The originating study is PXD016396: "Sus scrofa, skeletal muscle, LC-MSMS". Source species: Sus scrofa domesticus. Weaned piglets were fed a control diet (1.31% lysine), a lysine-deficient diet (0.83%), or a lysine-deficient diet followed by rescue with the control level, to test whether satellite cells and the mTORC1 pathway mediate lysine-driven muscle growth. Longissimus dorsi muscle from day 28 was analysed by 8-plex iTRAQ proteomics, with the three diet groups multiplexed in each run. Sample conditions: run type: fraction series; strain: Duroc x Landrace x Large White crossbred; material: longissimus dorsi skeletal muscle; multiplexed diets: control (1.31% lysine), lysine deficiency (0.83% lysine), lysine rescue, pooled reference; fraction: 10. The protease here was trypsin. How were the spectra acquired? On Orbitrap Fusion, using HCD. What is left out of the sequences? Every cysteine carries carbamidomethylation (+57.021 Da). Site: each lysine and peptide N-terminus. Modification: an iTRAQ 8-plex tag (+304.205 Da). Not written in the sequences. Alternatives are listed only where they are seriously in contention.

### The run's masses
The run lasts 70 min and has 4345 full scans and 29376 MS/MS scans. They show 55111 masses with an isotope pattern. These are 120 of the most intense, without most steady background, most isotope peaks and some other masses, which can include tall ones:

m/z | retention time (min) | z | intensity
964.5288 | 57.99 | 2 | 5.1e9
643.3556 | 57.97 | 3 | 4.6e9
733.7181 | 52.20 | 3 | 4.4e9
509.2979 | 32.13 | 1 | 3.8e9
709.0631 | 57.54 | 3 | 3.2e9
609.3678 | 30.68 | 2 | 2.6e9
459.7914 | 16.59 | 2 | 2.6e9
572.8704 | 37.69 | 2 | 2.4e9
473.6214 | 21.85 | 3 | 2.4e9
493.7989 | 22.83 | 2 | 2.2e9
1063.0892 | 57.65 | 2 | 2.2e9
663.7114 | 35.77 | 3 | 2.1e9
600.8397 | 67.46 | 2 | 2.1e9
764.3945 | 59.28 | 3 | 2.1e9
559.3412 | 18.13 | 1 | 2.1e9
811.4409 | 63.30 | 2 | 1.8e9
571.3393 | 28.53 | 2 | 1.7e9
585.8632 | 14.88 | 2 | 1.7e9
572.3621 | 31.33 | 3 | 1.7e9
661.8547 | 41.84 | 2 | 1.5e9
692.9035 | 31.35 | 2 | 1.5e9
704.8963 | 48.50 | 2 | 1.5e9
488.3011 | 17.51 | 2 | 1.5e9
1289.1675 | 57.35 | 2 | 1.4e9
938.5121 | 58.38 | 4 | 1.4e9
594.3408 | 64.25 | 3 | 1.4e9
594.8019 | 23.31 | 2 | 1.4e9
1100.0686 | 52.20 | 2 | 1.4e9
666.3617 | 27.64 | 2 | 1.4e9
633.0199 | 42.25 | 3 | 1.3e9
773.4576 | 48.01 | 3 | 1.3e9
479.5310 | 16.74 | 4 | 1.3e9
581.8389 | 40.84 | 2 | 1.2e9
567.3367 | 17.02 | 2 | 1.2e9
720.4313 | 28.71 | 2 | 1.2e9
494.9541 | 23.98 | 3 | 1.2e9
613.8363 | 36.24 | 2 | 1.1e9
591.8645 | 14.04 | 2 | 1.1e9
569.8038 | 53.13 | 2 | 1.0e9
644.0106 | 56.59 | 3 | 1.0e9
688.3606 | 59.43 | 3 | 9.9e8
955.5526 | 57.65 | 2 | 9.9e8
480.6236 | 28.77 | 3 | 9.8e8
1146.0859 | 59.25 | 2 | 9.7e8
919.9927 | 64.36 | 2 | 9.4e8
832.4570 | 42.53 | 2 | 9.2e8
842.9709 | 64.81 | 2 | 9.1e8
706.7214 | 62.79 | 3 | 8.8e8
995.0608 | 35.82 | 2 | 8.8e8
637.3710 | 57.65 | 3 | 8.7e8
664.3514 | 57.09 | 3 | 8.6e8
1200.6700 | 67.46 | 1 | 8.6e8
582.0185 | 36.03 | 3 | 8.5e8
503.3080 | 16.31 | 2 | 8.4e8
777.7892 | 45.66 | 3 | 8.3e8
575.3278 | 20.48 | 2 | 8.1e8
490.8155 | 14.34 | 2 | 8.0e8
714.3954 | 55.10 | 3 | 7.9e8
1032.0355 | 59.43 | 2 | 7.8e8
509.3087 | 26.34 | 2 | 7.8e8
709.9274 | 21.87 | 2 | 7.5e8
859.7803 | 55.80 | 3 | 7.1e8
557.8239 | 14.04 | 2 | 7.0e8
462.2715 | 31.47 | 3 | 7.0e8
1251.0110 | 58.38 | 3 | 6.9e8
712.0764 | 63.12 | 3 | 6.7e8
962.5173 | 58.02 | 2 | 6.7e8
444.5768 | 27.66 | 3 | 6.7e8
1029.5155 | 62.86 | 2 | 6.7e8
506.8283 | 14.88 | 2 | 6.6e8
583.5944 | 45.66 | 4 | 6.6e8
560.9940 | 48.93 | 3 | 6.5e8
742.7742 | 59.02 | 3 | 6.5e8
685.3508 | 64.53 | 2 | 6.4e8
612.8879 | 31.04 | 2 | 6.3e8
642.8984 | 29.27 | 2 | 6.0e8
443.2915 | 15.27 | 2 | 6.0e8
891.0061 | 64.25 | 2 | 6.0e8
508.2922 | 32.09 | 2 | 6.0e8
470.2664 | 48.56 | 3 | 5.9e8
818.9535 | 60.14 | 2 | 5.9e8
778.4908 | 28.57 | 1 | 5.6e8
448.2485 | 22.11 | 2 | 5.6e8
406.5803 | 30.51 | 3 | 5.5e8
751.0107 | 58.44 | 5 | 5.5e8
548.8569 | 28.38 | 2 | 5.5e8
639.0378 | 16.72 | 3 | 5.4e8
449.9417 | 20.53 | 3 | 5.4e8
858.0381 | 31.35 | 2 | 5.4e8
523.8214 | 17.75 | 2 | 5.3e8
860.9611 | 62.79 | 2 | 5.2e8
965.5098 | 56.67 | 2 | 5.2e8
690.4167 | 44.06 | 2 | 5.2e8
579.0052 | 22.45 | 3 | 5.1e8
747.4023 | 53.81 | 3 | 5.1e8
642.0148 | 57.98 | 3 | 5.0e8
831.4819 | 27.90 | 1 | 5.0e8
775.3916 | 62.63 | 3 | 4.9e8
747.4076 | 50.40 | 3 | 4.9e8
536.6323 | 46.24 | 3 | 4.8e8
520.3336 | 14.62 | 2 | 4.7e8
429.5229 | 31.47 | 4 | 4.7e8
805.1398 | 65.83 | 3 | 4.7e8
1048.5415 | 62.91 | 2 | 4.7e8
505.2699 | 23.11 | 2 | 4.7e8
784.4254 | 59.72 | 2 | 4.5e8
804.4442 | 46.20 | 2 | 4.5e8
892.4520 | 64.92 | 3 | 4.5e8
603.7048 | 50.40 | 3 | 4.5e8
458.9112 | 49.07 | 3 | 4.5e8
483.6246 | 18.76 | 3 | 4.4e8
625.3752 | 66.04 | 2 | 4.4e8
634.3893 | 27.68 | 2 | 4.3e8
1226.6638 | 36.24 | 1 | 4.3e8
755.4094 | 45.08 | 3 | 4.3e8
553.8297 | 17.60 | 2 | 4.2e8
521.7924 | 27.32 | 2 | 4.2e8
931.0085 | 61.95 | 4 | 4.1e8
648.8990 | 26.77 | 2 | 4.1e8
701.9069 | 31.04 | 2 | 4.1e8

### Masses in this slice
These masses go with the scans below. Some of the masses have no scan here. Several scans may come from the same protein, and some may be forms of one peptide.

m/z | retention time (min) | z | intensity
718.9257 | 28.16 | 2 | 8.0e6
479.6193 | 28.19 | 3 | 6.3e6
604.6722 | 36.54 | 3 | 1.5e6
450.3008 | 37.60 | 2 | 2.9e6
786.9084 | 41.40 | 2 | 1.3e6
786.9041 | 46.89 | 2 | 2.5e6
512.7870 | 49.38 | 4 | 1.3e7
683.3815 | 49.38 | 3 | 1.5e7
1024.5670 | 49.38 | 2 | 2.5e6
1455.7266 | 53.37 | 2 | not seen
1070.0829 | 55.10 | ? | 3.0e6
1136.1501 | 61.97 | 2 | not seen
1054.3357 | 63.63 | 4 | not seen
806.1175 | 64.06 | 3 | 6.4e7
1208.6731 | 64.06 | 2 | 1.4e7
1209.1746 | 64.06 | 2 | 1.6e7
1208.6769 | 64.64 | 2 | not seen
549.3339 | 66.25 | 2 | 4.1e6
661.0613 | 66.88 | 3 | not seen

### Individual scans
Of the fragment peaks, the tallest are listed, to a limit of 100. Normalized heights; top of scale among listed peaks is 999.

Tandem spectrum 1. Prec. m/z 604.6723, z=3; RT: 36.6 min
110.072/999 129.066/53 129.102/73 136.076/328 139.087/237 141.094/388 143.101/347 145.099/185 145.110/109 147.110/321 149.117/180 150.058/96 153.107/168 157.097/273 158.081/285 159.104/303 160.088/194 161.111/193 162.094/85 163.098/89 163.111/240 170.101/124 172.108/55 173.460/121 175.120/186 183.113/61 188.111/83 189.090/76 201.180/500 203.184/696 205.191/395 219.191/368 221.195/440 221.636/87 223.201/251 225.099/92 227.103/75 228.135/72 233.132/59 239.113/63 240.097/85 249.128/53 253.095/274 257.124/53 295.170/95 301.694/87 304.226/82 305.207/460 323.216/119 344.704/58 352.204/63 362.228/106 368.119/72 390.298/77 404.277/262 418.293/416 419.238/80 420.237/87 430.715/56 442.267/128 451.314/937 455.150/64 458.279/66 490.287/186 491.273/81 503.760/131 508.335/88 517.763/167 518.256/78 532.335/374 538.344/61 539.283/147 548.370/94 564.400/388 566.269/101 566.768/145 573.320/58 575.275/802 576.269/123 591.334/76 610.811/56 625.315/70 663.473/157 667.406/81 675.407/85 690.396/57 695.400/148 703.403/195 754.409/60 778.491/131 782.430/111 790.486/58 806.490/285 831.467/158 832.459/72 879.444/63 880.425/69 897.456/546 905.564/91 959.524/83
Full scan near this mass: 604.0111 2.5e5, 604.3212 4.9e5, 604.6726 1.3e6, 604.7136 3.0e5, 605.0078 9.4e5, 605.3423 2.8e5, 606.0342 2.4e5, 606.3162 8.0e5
Possible sequences:
* LNYSDHDVIK, probability 99%
Source protein: AP-2 complex subunit mu (AP2M1, A0A0B8RTX5)
Peaks accounted for: H immonium = 110.072; Y immonium = 136.076; int. DHD = 368.119; a1 = 390.298; b1 = 418.293; y1 = 451.314; int. SDHD = 455.150; y5^2 = 458.279; b6^2 = 517.763; b2 = 532.335; y2 = 564.400; b7-H2O^2 = 566.269; b7-NH3^2 = 566.768; b7^2 = 575.275; y3 = 663.473; a3 = 667.406; b3 = 695.400; y4 = 778.491; b4 = 782.430; b5-H2O = 879.444; b5-NH3 = 880.425; b5 = 897.456

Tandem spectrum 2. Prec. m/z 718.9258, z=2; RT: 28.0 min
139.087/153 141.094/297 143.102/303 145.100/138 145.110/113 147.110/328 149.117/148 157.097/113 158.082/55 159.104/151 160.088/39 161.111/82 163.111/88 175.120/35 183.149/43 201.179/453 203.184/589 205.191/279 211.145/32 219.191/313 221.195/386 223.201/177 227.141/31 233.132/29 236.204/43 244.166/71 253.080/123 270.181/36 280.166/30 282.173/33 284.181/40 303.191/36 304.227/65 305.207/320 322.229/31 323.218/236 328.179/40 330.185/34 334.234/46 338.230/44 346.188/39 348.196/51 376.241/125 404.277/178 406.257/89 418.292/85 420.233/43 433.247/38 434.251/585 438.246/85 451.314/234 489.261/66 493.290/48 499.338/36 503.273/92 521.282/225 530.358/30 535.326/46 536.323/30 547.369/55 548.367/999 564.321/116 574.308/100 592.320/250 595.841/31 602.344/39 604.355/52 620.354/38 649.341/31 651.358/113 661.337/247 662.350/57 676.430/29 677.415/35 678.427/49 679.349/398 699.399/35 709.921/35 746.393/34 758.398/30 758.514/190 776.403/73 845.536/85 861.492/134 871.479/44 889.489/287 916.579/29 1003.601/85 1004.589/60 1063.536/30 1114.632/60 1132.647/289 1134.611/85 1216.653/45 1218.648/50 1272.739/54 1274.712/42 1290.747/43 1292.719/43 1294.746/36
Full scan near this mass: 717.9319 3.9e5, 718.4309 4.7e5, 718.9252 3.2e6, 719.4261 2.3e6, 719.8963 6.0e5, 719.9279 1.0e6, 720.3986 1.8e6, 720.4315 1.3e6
Possible sequences:
* ESASPLPK, probability 99%
Source protein: Junctional sarcoplasmic reticulum protein 1 (A0A8D0IZW3)
Peaks accounted for: a1 = 406.257; b1 = 434.251; y1 = 451.314; a2 = 493.290; b2-H2O = 503.273; b2 = 521.282; y2-H2O = 530.358; y2 = 548.367; a3 = 564.321; b3-H2O = 574.308; b3 = 592.320; a4 = 651.358; b4-H2O = 661.337; b4 = 679.349; precursor-H2O^2 = 709.921; b5-H2O = 758.398; b5 = 776.403; y5 = 845.536; a6 = 861.492; b6-H2O = 871.479; b6 = 889.489; y6 = 916.579; y7 = 1003.601

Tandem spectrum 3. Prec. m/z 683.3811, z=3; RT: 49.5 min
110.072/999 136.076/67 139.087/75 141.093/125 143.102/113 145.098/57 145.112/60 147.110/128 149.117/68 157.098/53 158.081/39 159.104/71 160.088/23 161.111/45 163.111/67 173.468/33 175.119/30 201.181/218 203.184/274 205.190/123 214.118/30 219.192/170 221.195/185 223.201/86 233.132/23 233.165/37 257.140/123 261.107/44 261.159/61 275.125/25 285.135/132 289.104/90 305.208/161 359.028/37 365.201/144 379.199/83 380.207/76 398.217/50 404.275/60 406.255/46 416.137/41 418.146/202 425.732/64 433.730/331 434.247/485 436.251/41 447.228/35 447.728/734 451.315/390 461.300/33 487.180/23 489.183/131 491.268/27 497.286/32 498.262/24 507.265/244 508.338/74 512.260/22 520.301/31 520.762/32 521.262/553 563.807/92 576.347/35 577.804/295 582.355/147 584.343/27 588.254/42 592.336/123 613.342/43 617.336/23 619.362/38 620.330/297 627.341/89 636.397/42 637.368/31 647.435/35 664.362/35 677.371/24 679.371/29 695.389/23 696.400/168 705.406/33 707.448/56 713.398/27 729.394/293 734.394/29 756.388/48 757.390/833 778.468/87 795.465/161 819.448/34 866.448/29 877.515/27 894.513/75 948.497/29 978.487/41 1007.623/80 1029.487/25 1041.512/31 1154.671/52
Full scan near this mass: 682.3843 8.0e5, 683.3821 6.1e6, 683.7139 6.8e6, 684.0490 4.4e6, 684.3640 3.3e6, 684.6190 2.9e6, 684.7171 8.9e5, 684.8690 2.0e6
Possible sequences:
* EWHHFLVVNMK, probability 99%
Source protein: Phosphatidylethanolamine-binding protein 1 (PEBP1, A0A8D1IYQ4)
Peaks accounted for: H immonium = 110.072; int. VN = 214.118; int. FL-CO = 233.165; int. HF-CO = 257.140; int. FL = 261.159; int. HH = 275.125; int. HF = 285.135; b3^2 = 379.199; int. HFL = 398.217; a1 = 406.255; b1 = 434.247; b4^2 = 447.728; y1 = 451.315; int. HFLV = 497.286; b5-H2O^2 = 512.260; b5^2 = 521.262; b6^2 = 577.804; y2 = 582.355; a2 = 592.336; b2 = 620.330; b7^2 = 627.341; precursor-H2O^3 = 677.371; y3-NH3 = 679.371; y3 = 696.400; a3 = 729.394; b3 = 757.390; y4 = 795.465; y5-NH3 = 877.515; y6 = 1007.623; b5 = 1041.512; y7 = 1154.671

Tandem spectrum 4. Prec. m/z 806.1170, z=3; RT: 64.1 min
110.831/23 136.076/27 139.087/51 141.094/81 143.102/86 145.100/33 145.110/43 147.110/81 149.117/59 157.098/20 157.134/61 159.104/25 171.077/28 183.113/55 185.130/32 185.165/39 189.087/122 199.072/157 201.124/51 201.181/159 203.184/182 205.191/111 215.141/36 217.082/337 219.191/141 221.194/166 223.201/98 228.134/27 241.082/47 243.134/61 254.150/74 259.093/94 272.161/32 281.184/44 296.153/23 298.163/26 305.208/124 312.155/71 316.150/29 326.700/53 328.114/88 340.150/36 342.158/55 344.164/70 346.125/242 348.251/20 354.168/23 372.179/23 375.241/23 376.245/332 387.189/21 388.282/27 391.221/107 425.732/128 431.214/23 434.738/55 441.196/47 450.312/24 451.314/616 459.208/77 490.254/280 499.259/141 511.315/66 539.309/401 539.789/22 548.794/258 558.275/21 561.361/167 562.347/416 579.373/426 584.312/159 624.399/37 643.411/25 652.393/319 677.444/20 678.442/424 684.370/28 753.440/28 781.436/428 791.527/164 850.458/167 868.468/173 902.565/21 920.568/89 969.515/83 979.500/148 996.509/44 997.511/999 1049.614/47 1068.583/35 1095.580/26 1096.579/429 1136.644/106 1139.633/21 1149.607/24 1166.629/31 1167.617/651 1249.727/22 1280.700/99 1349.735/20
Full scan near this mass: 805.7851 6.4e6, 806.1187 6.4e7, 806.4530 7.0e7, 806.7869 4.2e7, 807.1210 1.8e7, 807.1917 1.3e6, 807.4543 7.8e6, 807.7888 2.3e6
Possible sequences:
* AYLESEVAISEELVQK, probability 99%
Source protein: Reticulon (RTN4, A0A8D1UIZ3)
Peaks accounted for: Y immonium = 136.076; int. AI-CO = 157.134; int. IS-H2O = 183.113; int. AI = 185.130; int. ES-CO = 189.087; int. ES-H2O = 199.072; int. IS = 201.124; int. ES = 217.082; int. VQ = 228.134; int. EE-H2O = 241.082; int. LE = 243.134; int. AIS-H2O = 254.150; int. EE = 259.093; int. AIS = 272.161; int. SEV = 316.150; int. ESE-H2O = 328.114; int. ESE = 346.125; a1 = 348.251; b1 = 376.245; y1 = 451.314; int. LESE = 459.208; a2 = 511.315; b2 = 539.309; y2-H2O = 561.361; y2-NH3 = 562.347; y2 = 579.373; a3 = 624.399; b3 = 652.393; y3 = 678.442; a4 = 753.440; b4 = 781.436; y4 = 791.527; b5-H2O = 850.458; b5 = 868.468; y5-H2O = 902.565; y5 = 920.568; a6 = 969.515; b6-H2O = 979.500; b6 = 997.511; y6 = 1049.614; a7 = 1068.583; b7 = 1096.579; y7 = 1136.644; b8-H2O = 1149.607; b8 = 1167.617; y8 = 1249.727; b9 = 1280.700

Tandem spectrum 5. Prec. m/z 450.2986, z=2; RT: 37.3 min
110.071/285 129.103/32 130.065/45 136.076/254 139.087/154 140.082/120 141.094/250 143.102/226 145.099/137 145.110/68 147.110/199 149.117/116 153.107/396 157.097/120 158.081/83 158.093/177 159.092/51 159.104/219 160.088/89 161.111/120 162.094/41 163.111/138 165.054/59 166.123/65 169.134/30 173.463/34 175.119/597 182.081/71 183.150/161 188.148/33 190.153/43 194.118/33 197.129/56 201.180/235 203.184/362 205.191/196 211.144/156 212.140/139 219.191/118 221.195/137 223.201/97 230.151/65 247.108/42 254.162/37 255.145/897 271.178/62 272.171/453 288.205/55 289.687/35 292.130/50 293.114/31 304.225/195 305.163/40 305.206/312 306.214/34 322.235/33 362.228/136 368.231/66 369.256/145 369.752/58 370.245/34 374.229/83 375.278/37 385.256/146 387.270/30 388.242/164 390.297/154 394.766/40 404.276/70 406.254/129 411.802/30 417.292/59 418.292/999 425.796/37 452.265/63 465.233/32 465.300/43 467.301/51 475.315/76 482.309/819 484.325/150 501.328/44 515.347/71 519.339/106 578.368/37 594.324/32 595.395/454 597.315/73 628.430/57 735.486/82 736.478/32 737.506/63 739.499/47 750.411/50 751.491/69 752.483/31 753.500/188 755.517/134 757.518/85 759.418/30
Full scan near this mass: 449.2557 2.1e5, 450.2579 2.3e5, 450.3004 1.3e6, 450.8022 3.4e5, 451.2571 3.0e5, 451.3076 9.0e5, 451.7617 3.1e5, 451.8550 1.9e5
Possible sequences: no peptide assigned

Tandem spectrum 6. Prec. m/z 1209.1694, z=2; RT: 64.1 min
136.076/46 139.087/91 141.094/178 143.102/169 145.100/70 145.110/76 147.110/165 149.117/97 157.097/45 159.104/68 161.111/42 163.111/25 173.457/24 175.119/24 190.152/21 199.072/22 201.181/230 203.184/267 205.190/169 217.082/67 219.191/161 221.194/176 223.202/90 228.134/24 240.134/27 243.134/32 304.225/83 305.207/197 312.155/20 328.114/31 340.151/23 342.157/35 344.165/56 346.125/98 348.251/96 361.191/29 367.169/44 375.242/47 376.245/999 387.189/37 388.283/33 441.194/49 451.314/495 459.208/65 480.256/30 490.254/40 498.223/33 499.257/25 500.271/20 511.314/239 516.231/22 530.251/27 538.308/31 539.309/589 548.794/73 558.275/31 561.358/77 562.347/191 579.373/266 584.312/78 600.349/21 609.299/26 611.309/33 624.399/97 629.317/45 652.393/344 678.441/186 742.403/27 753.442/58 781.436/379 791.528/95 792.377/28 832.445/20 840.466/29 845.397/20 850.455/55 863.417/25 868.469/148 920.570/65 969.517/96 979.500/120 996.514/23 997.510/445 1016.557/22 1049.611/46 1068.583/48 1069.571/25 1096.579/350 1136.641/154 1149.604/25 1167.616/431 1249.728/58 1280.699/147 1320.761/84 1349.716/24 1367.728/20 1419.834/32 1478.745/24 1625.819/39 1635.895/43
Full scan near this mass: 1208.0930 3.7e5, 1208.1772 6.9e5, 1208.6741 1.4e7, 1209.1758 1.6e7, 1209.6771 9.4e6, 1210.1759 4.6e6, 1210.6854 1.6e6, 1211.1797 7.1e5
Possible sequences:
* AYLESEVAISEELVQK with an M+1 precursor, probability 99%
Source protein: Reticulon (RTN4, A0A8D1UIZ3)
Peaks accounted for: Y immonium = 136.076; int. ES-H2O = 199.072; int. ES = 217.082; int. VQ = 228.134; int. LE = 243.134; int. ESE-H2O = 328.114; int. ESE = 346.125; a1 = 348.251; b1 = 376.245; y1 = 451.314; int. LESE = 459.208; a2 = 511.314; b2 = 539.309; y2-NH3 = 562.347; y2 = 579.373; a3 = 624.399; b3 = 652.393; y3 = 678.441; a4 = 753.442; b4 = 781.436; y4 = 791.528; b5-H2O = 850.455; b5 = 868.469; y5 = 920.570; a6 = 969.517; b6-H2O = 979.500; b6 = 997.510; y6 = 1049.611; a7 = 1068.583; b7 = 1096.579; y7 = 1136.641; b8-H2O = 1149.604; b8 = 1167.616; y8 = 1249.728; b9 = 1280.699; y9 = 1320.761; b10-H2O = 1349.716; b10 = 1367.728; y10 = 1419.834; b12 = 1625.819; y12 = 1635.895

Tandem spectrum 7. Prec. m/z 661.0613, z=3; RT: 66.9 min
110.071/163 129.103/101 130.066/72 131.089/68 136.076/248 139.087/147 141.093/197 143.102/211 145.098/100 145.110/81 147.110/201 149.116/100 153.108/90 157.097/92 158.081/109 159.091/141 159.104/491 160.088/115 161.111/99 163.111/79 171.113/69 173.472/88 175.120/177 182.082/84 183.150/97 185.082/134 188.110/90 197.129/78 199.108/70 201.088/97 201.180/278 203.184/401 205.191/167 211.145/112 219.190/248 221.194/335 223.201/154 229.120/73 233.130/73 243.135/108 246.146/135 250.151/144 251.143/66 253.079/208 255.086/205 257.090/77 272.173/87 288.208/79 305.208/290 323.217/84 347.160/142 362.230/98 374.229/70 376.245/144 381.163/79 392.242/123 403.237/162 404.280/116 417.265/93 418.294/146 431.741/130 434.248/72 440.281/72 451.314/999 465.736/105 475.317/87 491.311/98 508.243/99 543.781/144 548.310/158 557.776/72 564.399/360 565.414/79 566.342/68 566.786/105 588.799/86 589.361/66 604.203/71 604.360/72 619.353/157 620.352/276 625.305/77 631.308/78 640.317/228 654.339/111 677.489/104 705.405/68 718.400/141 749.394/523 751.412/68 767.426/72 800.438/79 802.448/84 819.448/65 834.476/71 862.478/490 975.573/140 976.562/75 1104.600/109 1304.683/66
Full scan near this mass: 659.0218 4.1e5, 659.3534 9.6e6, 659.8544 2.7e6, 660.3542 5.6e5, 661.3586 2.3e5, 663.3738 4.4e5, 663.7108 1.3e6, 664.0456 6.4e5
Possible sequences:
* SVEELLEAELLK, probability 99%
Source protein: Kinectin 1 (KTN1, A0A4X1W7P8)
Peaks accounted for: b1 = 392.242; y1 = 451.314; b2 = 491.311; y2 = 564.399; b3 = 620.352; y3 = 677.489; b4 = 749.394; b5 = 862.478; b7 = 1104.600; b9 = 1304.683

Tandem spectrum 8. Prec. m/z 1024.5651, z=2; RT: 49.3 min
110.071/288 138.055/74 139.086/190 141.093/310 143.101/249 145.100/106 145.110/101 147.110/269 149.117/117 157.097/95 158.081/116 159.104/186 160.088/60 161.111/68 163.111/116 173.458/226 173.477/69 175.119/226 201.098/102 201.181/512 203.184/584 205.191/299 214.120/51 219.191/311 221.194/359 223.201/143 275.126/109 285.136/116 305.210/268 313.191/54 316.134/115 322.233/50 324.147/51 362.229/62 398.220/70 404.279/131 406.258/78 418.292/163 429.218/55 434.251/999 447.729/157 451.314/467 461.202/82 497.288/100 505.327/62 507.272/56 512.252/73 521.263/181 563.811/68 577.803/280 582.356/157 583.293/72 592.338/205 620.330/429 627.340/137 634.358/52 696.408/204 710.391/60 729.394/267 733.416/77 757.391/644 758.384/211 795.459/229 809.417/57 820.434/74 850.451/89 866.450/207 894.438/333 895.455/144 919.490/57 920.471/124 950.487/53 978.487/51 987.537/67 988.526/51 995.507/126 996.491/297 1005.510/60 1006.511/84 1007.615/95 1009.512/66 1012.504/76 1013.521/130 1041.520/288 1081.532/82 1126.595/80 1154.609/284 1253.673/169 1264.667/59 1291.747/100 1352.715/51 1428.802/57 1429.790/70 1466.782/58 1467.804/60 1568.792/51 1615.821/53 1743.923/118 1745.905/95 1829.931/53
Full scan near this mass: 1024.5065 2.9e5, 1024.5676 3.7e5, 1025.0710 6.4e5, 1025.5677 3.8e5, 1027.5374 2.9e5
The same neutral mass as scan 3, at another charge and at about the same time. Shared peaks include scan 3's b5^2, b6^2, b7^2, y1, y2, y3, y4 and y6.
Possible sequences:
* EWHHFLVVNMK, probability 99%
Source protein: Phosphatidylethanolamine-binding protein 1 (PEBP1, A0A8D1IYQ4)
Peaks accounted for: H immonium = 110.071; tag ion = 305.210; int. HFL = 398.220; a1 = 406.258; b1 = 434.251; y1 = 451.314; int. WHH = 461.202; int. HFLV = 497.288; b5-H2O^2 = 512.252; b5^2 = 521.263; b6^2 = 577.803; y2 = 582.356; a2 = 592.338; b2 = 620.330; b7^2 = 627.340; y3 = 696.408; a3 = 729.394; b3 = 757.391; y4 = 795.459; a4 = 866.450; b4 = 894.438; y6 = 1007.615; a5 = 1013.521; b5 = 1041.520; b6 = 1154.609; b7 = 1253.673; y8 = 1291.747; b8 = 1352.715; y9 = 1428.802; b9 = 1466.782

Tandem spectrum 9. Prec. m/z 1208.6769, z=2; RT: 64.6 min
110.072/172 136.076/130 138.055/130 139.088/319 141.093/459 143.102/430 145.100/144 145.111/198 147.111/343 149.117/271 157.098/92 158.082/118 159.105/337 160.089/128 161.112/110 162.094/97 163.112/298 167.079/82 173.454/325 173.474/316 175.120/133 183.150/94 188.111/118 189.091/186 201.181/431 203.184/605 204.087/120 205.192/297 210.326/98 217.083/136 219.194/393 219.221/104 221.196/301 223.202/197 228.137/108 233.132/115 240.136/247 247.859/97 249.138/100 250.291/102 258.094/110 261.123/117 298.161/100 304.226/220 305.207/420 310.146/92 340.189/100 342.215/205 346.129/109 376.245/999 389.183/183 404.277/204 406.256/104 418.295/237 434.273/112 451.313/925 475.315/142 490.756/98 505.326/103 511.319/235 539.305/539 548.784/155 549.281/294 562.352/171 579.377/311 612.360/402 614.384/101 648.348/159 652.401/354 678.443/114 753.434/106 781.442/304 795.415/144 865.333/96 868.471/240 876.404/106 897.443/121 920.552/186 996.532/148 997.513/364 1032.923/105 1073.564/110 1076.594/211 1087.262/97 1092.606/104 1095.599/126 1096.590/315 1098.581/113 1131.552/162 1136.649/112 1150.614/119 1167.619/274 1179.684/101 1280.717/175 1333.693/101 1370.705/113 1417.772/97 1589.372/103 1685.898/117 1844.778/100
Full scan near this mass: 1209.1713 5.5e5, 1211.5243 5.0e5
Same neutral mass as scan 4, at another charge. Shared peaks include that scan's b6, b7, b8, b9, y1, y2, y3 and y7.
Possible sequences:
* AYLESEVAISEELVQK, probability 99%
Source protein: Reticulon (RTN4, A0A8D1UIZ3)
Peaks accounted for: Y immonium = 136.076; b1 = 376.245; y1 = 451.313; a2 = 511.319; b2 = 539.305; y2-NH3 = 562.352; y2 = 579.377; b3 = 652.401; y3 = 678.443; b4 = 781.442; b5 = 868.471; b6 = 997.513; b7 = 1096.590; y7 = 1136.649; b8 = 1167.619; b9 = 1280.717

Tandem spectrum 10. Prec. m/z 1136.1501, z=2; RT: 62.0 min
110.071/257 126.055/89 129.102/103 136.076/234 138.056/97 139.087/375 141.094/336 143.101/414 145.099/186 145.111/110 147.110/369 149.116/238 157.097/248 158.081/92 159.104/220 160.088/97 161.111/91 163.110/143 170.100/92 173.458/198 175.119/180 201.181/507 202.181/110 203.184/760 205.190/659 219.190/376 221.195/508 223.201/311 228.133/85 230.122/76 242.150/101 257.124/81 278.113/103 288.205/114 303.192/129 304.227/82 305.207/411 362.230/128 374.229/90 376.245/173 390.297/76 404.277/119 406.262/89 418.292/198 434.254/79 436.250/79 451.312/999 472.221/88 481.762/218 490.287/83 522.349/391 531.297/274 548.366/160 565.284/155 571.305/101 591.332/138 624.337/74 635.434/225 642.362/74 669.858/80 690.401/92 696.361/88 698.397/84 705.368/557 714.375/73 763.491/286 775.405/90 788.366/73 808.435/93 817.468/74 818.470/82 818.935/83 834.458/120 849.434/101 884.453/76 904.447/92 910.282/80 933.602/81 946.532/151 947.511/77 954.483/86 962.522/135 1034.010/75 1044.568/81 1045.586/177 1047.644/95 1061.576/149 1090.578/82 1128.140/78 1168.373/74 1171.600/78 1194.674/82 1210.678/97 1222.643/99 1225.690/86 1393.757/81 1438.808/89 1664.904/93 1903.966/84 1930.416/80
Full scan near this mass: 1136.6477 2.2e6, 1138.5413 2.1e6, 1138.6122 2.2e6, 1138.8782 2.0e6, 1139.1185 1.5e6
Possible sequences: no reliable match

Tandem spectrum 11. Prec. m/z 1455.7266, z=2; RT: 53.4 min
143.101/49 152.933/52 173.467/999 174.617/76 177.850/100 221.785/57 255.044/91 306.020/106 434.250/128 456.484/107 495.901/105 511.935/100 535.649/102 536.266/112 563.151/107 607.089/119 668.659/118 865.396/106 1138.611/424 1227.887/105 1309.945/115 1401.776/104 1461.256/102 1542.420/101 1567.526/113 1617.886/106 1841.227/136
Possible sequences: unassigned

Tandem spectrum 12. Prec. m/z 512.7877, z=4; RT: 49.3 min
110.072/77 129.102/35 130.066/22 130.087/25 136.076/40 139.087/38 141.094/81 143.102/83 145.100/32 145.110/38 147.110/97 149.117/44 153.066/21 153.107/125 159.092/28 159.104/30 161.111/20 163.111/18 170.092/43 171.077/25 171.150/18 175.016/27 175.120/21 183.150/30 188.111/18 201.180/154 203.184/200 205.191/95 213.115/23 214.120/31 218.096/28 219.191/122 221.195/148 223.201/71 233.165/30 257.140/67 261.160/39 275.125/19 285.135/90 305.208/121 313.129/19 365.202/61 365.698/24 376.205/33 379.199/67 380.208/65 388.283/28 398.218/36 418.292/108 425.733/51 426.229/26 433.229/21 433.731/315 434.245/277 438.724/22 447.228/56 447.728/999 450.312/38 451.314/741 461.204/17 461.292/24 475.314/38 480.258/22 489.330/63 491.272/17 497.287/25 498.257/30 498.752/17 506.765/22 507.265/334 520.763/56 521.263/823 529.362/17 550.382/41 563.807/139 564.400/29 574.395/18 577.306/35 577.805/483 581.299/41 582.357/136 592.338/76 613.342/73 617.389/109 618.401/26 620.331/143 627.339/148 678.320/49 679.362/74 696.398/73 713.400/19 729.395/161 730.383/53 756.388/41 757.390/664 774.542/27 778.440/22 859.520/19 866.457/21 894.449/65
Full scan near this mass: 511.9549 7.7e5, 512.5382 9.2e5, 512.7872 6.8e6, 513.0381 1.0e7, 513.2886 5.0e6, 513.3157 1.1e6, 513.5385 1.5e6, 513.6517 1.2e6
The same neutral mass as scan 3, at another charge and at about the same time. Recurring here: scan 3's b3^2, b4^2, b5^2, b6^2, b7^2, y1, y2 and y3.
Possible sequences:
* EWHHFLVVNMK, probability 99%
Source protein: Phosphatidylethanolamine-binding protein 1 (PEBP1, A0A8D1IYQ4)
Peaks accounted for: H immonium = 110.072; W immonium = 159.092; int. VN = 214.120; int. FL-CO = 233.165; int. HF-CO = 257.140; int. FL = 261.160; int. HH = 275.125; int. HF = 285.135; b3^2 = 379.199; int. HFL = 398.218; b4-H2O^2 = 438.724; b4^2 = 447.728; y1 = 451.314; int. WHH = 461.204; int. HFLV = 497.287; b5^2 = 521.263; b6^2 = 577.805; y2 = 582.357; a2 = 592.338; b2 = 620.331; b7^2 = 627.339; y3 = 696.398; a3 = 729.395; b3 = 757.390; y4-NH3 = 778.440; a4 = 866.457; b4 = 894.449

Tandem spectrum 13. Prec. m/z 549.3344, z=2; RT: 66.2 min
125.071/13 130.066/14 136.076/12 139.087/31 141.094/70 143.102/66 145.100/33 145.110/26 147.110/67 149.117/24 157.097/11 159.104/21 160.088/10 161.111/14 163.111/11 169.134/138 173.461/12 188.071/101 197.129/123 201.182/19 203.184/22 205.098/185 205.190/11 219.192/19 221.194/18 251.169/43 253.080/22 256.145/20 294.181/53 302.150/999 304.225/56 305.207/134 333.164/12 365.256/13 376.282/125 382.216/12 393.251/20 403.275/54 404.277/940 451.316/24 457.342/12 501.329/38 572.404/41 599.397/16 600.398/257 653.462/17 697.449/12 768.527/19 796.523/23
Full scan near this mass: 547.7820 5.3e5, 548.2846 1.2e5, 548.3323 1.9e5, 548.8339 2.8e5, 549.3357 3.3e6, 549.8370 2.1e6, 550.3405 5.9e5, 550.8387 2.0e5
Possible sequences:
* VPVPVPW, probability 95%
Source protein: Junctional sarcoplasmic reticulum protein 1 (A0A8D0IZW3)
Peaks accounted for: int. PV-CO = 169.134; int. PV = 197.129; y1 = 205.098; int. PVP = 294.181; y2 = 302.150; a1 = 376.282; b1 = 404.277; b2 = 501.329; a3 = 572.404; b3 = 600.398; b4 = 697.449; a5 = 768.527; b5 = 796.523

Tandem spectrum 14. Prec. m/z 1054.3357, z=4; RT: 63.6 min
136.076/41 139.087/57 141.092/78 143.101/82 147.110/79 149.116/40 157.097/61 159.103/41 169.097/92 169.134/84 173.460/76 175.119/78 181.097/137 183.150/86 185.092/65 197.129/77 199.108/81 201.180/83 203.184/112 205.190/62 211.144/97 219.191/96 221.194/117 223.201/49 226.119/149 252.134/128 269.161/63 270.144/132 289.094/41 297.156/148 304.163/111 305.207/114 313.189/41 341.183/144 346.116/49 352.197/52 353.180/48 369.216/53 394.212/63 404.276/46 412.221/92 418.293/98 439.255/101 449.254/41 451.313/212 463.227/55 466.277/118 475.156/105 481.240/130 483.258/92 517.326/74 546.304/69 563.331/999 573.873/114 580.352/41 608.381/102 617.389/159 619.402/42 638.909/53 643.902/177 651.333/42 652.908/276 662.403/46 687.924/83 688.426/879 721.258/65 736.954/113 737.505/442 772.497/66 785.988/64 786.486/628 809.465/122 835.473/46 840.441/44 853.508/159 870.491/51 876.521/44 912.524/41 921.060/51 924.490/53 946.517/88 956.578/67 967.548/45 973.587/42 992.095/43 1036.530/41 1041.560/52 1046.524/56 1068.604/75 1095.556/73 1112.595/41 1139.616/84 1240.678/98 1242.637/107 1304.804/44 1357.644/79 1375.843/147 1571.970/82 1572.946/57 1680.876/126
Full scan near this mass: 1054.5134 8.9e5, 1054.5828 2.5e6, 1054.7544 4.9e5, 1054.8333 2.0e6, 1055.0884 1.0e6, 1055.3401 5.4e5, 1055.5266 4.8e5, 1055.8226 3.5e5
Possible sequences:
* KPAAGLSAAPVPTAAAAPSPAGAPLLDFGNDFVPPPPR, probability 99%
Source protein: Reticulon (RTN4, A0A8D1UIZ3)
Peaks accounted for: int. PS-CO = 157.097; int. PA = 169.097; int. PV-CO = 169.134; y1 = 175.119; int. PT-H2O = 181.097; int. PL-CO = 183.150; int. PS = 185.092; int. PV = 197.129; int. PT = 199.108; int. PL = 211.144; int. PAG = 226.119; int. PTA-H2O = 252.134; int. PTA = 270.144; int. PAAG = 297.156; int. PTAA = 341.183; y3-NH3 = 352.197; int. APSP = 353.180; int. PTAAA = 412.221; int. PLLD = 439.255; y4-NH3 = 449.254; y4 = 466.277; int. PSPAGA = 481.240; int. PTAAAA = 483.258; b5^2 = 517.326; y5-NH3 = 546.304; y5 = 563.331; b6^2 = 573.873; b7-H2O^2 = 608.381; b7^2 = 617.389; b8-H2O^2 = 643.902; b8^2 = 652.908; y6 = 662.403; b9^2 = 688.426; b10^2 = 736.954; b1 = 737.505; b11^2 = 786.486; y7 = 809.465; b13-H2O^2 = 876.521; b14^2 = 921.060; y8 = 924.490; b15^2 = 956.578; b16^2 = 992.095; y10 = 1095.556; y11 = 1242.637; b8 = 1304.804; y12 = 1357.644; b9 = 1375.843; b11 = 1571.970; y15 = 1680.876

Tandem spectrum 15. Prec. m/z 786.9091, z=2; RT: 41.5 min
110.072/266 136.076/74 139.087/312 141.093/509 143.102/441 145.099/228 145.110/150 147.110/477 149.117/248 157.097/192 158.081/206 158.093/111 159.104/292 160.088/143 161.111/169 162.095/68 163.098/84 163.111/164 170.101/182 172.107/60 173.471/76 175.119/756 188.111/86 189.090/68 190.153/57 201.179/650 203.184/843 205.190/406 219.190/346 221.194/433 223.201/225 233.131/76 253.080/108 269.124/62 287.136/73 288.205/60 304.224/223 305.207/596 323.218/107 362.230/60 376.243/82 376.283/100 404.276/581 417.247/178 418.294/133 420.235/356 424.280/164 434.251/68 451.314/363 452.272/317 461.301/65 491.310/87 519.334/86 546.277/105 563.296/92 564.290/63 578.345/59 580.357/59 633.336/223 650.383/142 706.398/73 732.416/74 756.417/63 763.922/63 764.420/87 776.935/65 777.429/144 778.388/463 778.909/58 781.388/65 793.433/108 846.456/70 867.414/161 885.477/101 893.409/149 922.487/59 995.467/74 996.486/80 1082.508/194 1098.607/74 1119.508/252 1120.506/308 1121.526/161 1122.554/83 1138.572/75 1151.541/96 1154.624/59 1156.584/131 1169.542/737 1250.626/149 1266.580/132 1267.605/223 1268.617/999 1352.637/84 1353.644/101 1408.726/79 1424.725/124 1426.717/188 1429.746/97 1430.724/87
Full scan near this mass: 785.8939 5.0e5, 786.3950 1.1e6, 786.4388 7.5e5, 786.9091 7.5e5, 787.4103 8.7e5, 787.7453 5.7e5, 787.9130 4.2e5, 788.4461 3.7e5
Possible sequences:
* VSSQSFSEIER, probability 99%
Source protein: ADP-ribosylation factor GTPase-activating protein 2 (ARFGAP2, A0A8D0SC03)
Peaks accounted for: y1-NH3 = 158.093; y1 = 175.119; y2-NH3 = 287.136; a1 = 376.283; b1 = 404.276; y3 = 417.247; b2 = 491.310; b3 = 578.345; b4 = 706.398; precursor-NH3^2 = 778.388; b5 = 793.433; y7 = 867.414; b6-H2O = 922.487; y8 = 995.467; y9 = 1082.508; b8-H2O = 1138.572; y10-H2O = 1151.541; b8 = 1156.584; y10 = 1169.542

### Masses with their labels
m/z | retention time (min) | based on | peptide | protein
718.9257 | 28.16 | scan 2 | ESASPLPK | Junctional sarcoplasmic reticulum protein 1 (A0A8D0IZW3)
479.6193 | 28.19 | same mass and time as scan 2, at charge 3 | ESASPLPK | Junctional sarcoplasmic reticulum protein 1 (A0A8D0IZW3)
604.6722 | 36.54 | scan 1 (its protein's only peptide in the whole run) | LNYSDHDVIK | AP2M1 (rests on one peptide)
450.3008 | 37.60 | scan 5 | not assigned | -
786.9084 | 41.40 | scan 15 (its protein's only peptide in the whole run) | VSSQSFSEIER | ARFGAP2 (rests on one peptide)
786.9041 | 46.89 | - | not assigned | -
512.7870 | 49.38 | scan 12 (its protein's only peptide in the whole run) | EWHHFLVVNMK | PEBP1 (rests on one peptide)
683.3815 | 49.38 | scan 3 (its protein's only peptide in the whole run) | EWHHFLVVNMK | PEBP1 (rests on one peptide)
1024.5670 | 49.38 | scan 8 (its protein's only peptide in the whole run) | EWHHFLVVNMK | PEBP1 (rests on one peptide)
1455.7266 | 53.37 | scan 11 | not assigned | -
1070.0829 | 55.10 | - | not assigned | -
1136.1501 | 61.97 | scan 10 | not assigned | -
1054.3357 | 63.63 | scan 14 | KPAAGLSAAPVPTAAAAPSPAGAPLLDFGNDFVPPPPR | RTN4
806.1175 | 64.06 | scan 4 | AYLESEVAISEELVQK | RTN4
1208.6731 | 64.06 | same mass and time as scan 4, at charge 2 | AYLESEVAISEELVQK | RTN4
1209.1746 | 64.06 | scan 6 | AYLESEVAISEELVQK with an M+1 precursor | RTN4
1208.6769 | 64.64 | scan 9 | AYLESEVAISEELVQK | RTN4
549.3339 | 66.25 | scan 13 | VPVPVPW | Junctional sarcoplasmic reticulum protein 1 (A0A8D0IZW3)
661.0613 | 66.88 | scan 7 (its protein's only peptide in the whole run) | SVEELLEAELLK | KTN1 (rests on one peptide)

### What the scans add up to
- Scans 2 and 13: 2 peptides of Junctional sarcoplasmic reticulum protein 1 (A0A8D0IZW3). These scans cover residues 165-171 and 180-187 of its 338 residues.
- Scans 4, 6, 9 and 14: 2 peptides of Reticulon (RTN4, A0A8D1UIZ3). These scans cover residues 60-97 and 1082-1097 of its 1199 residues.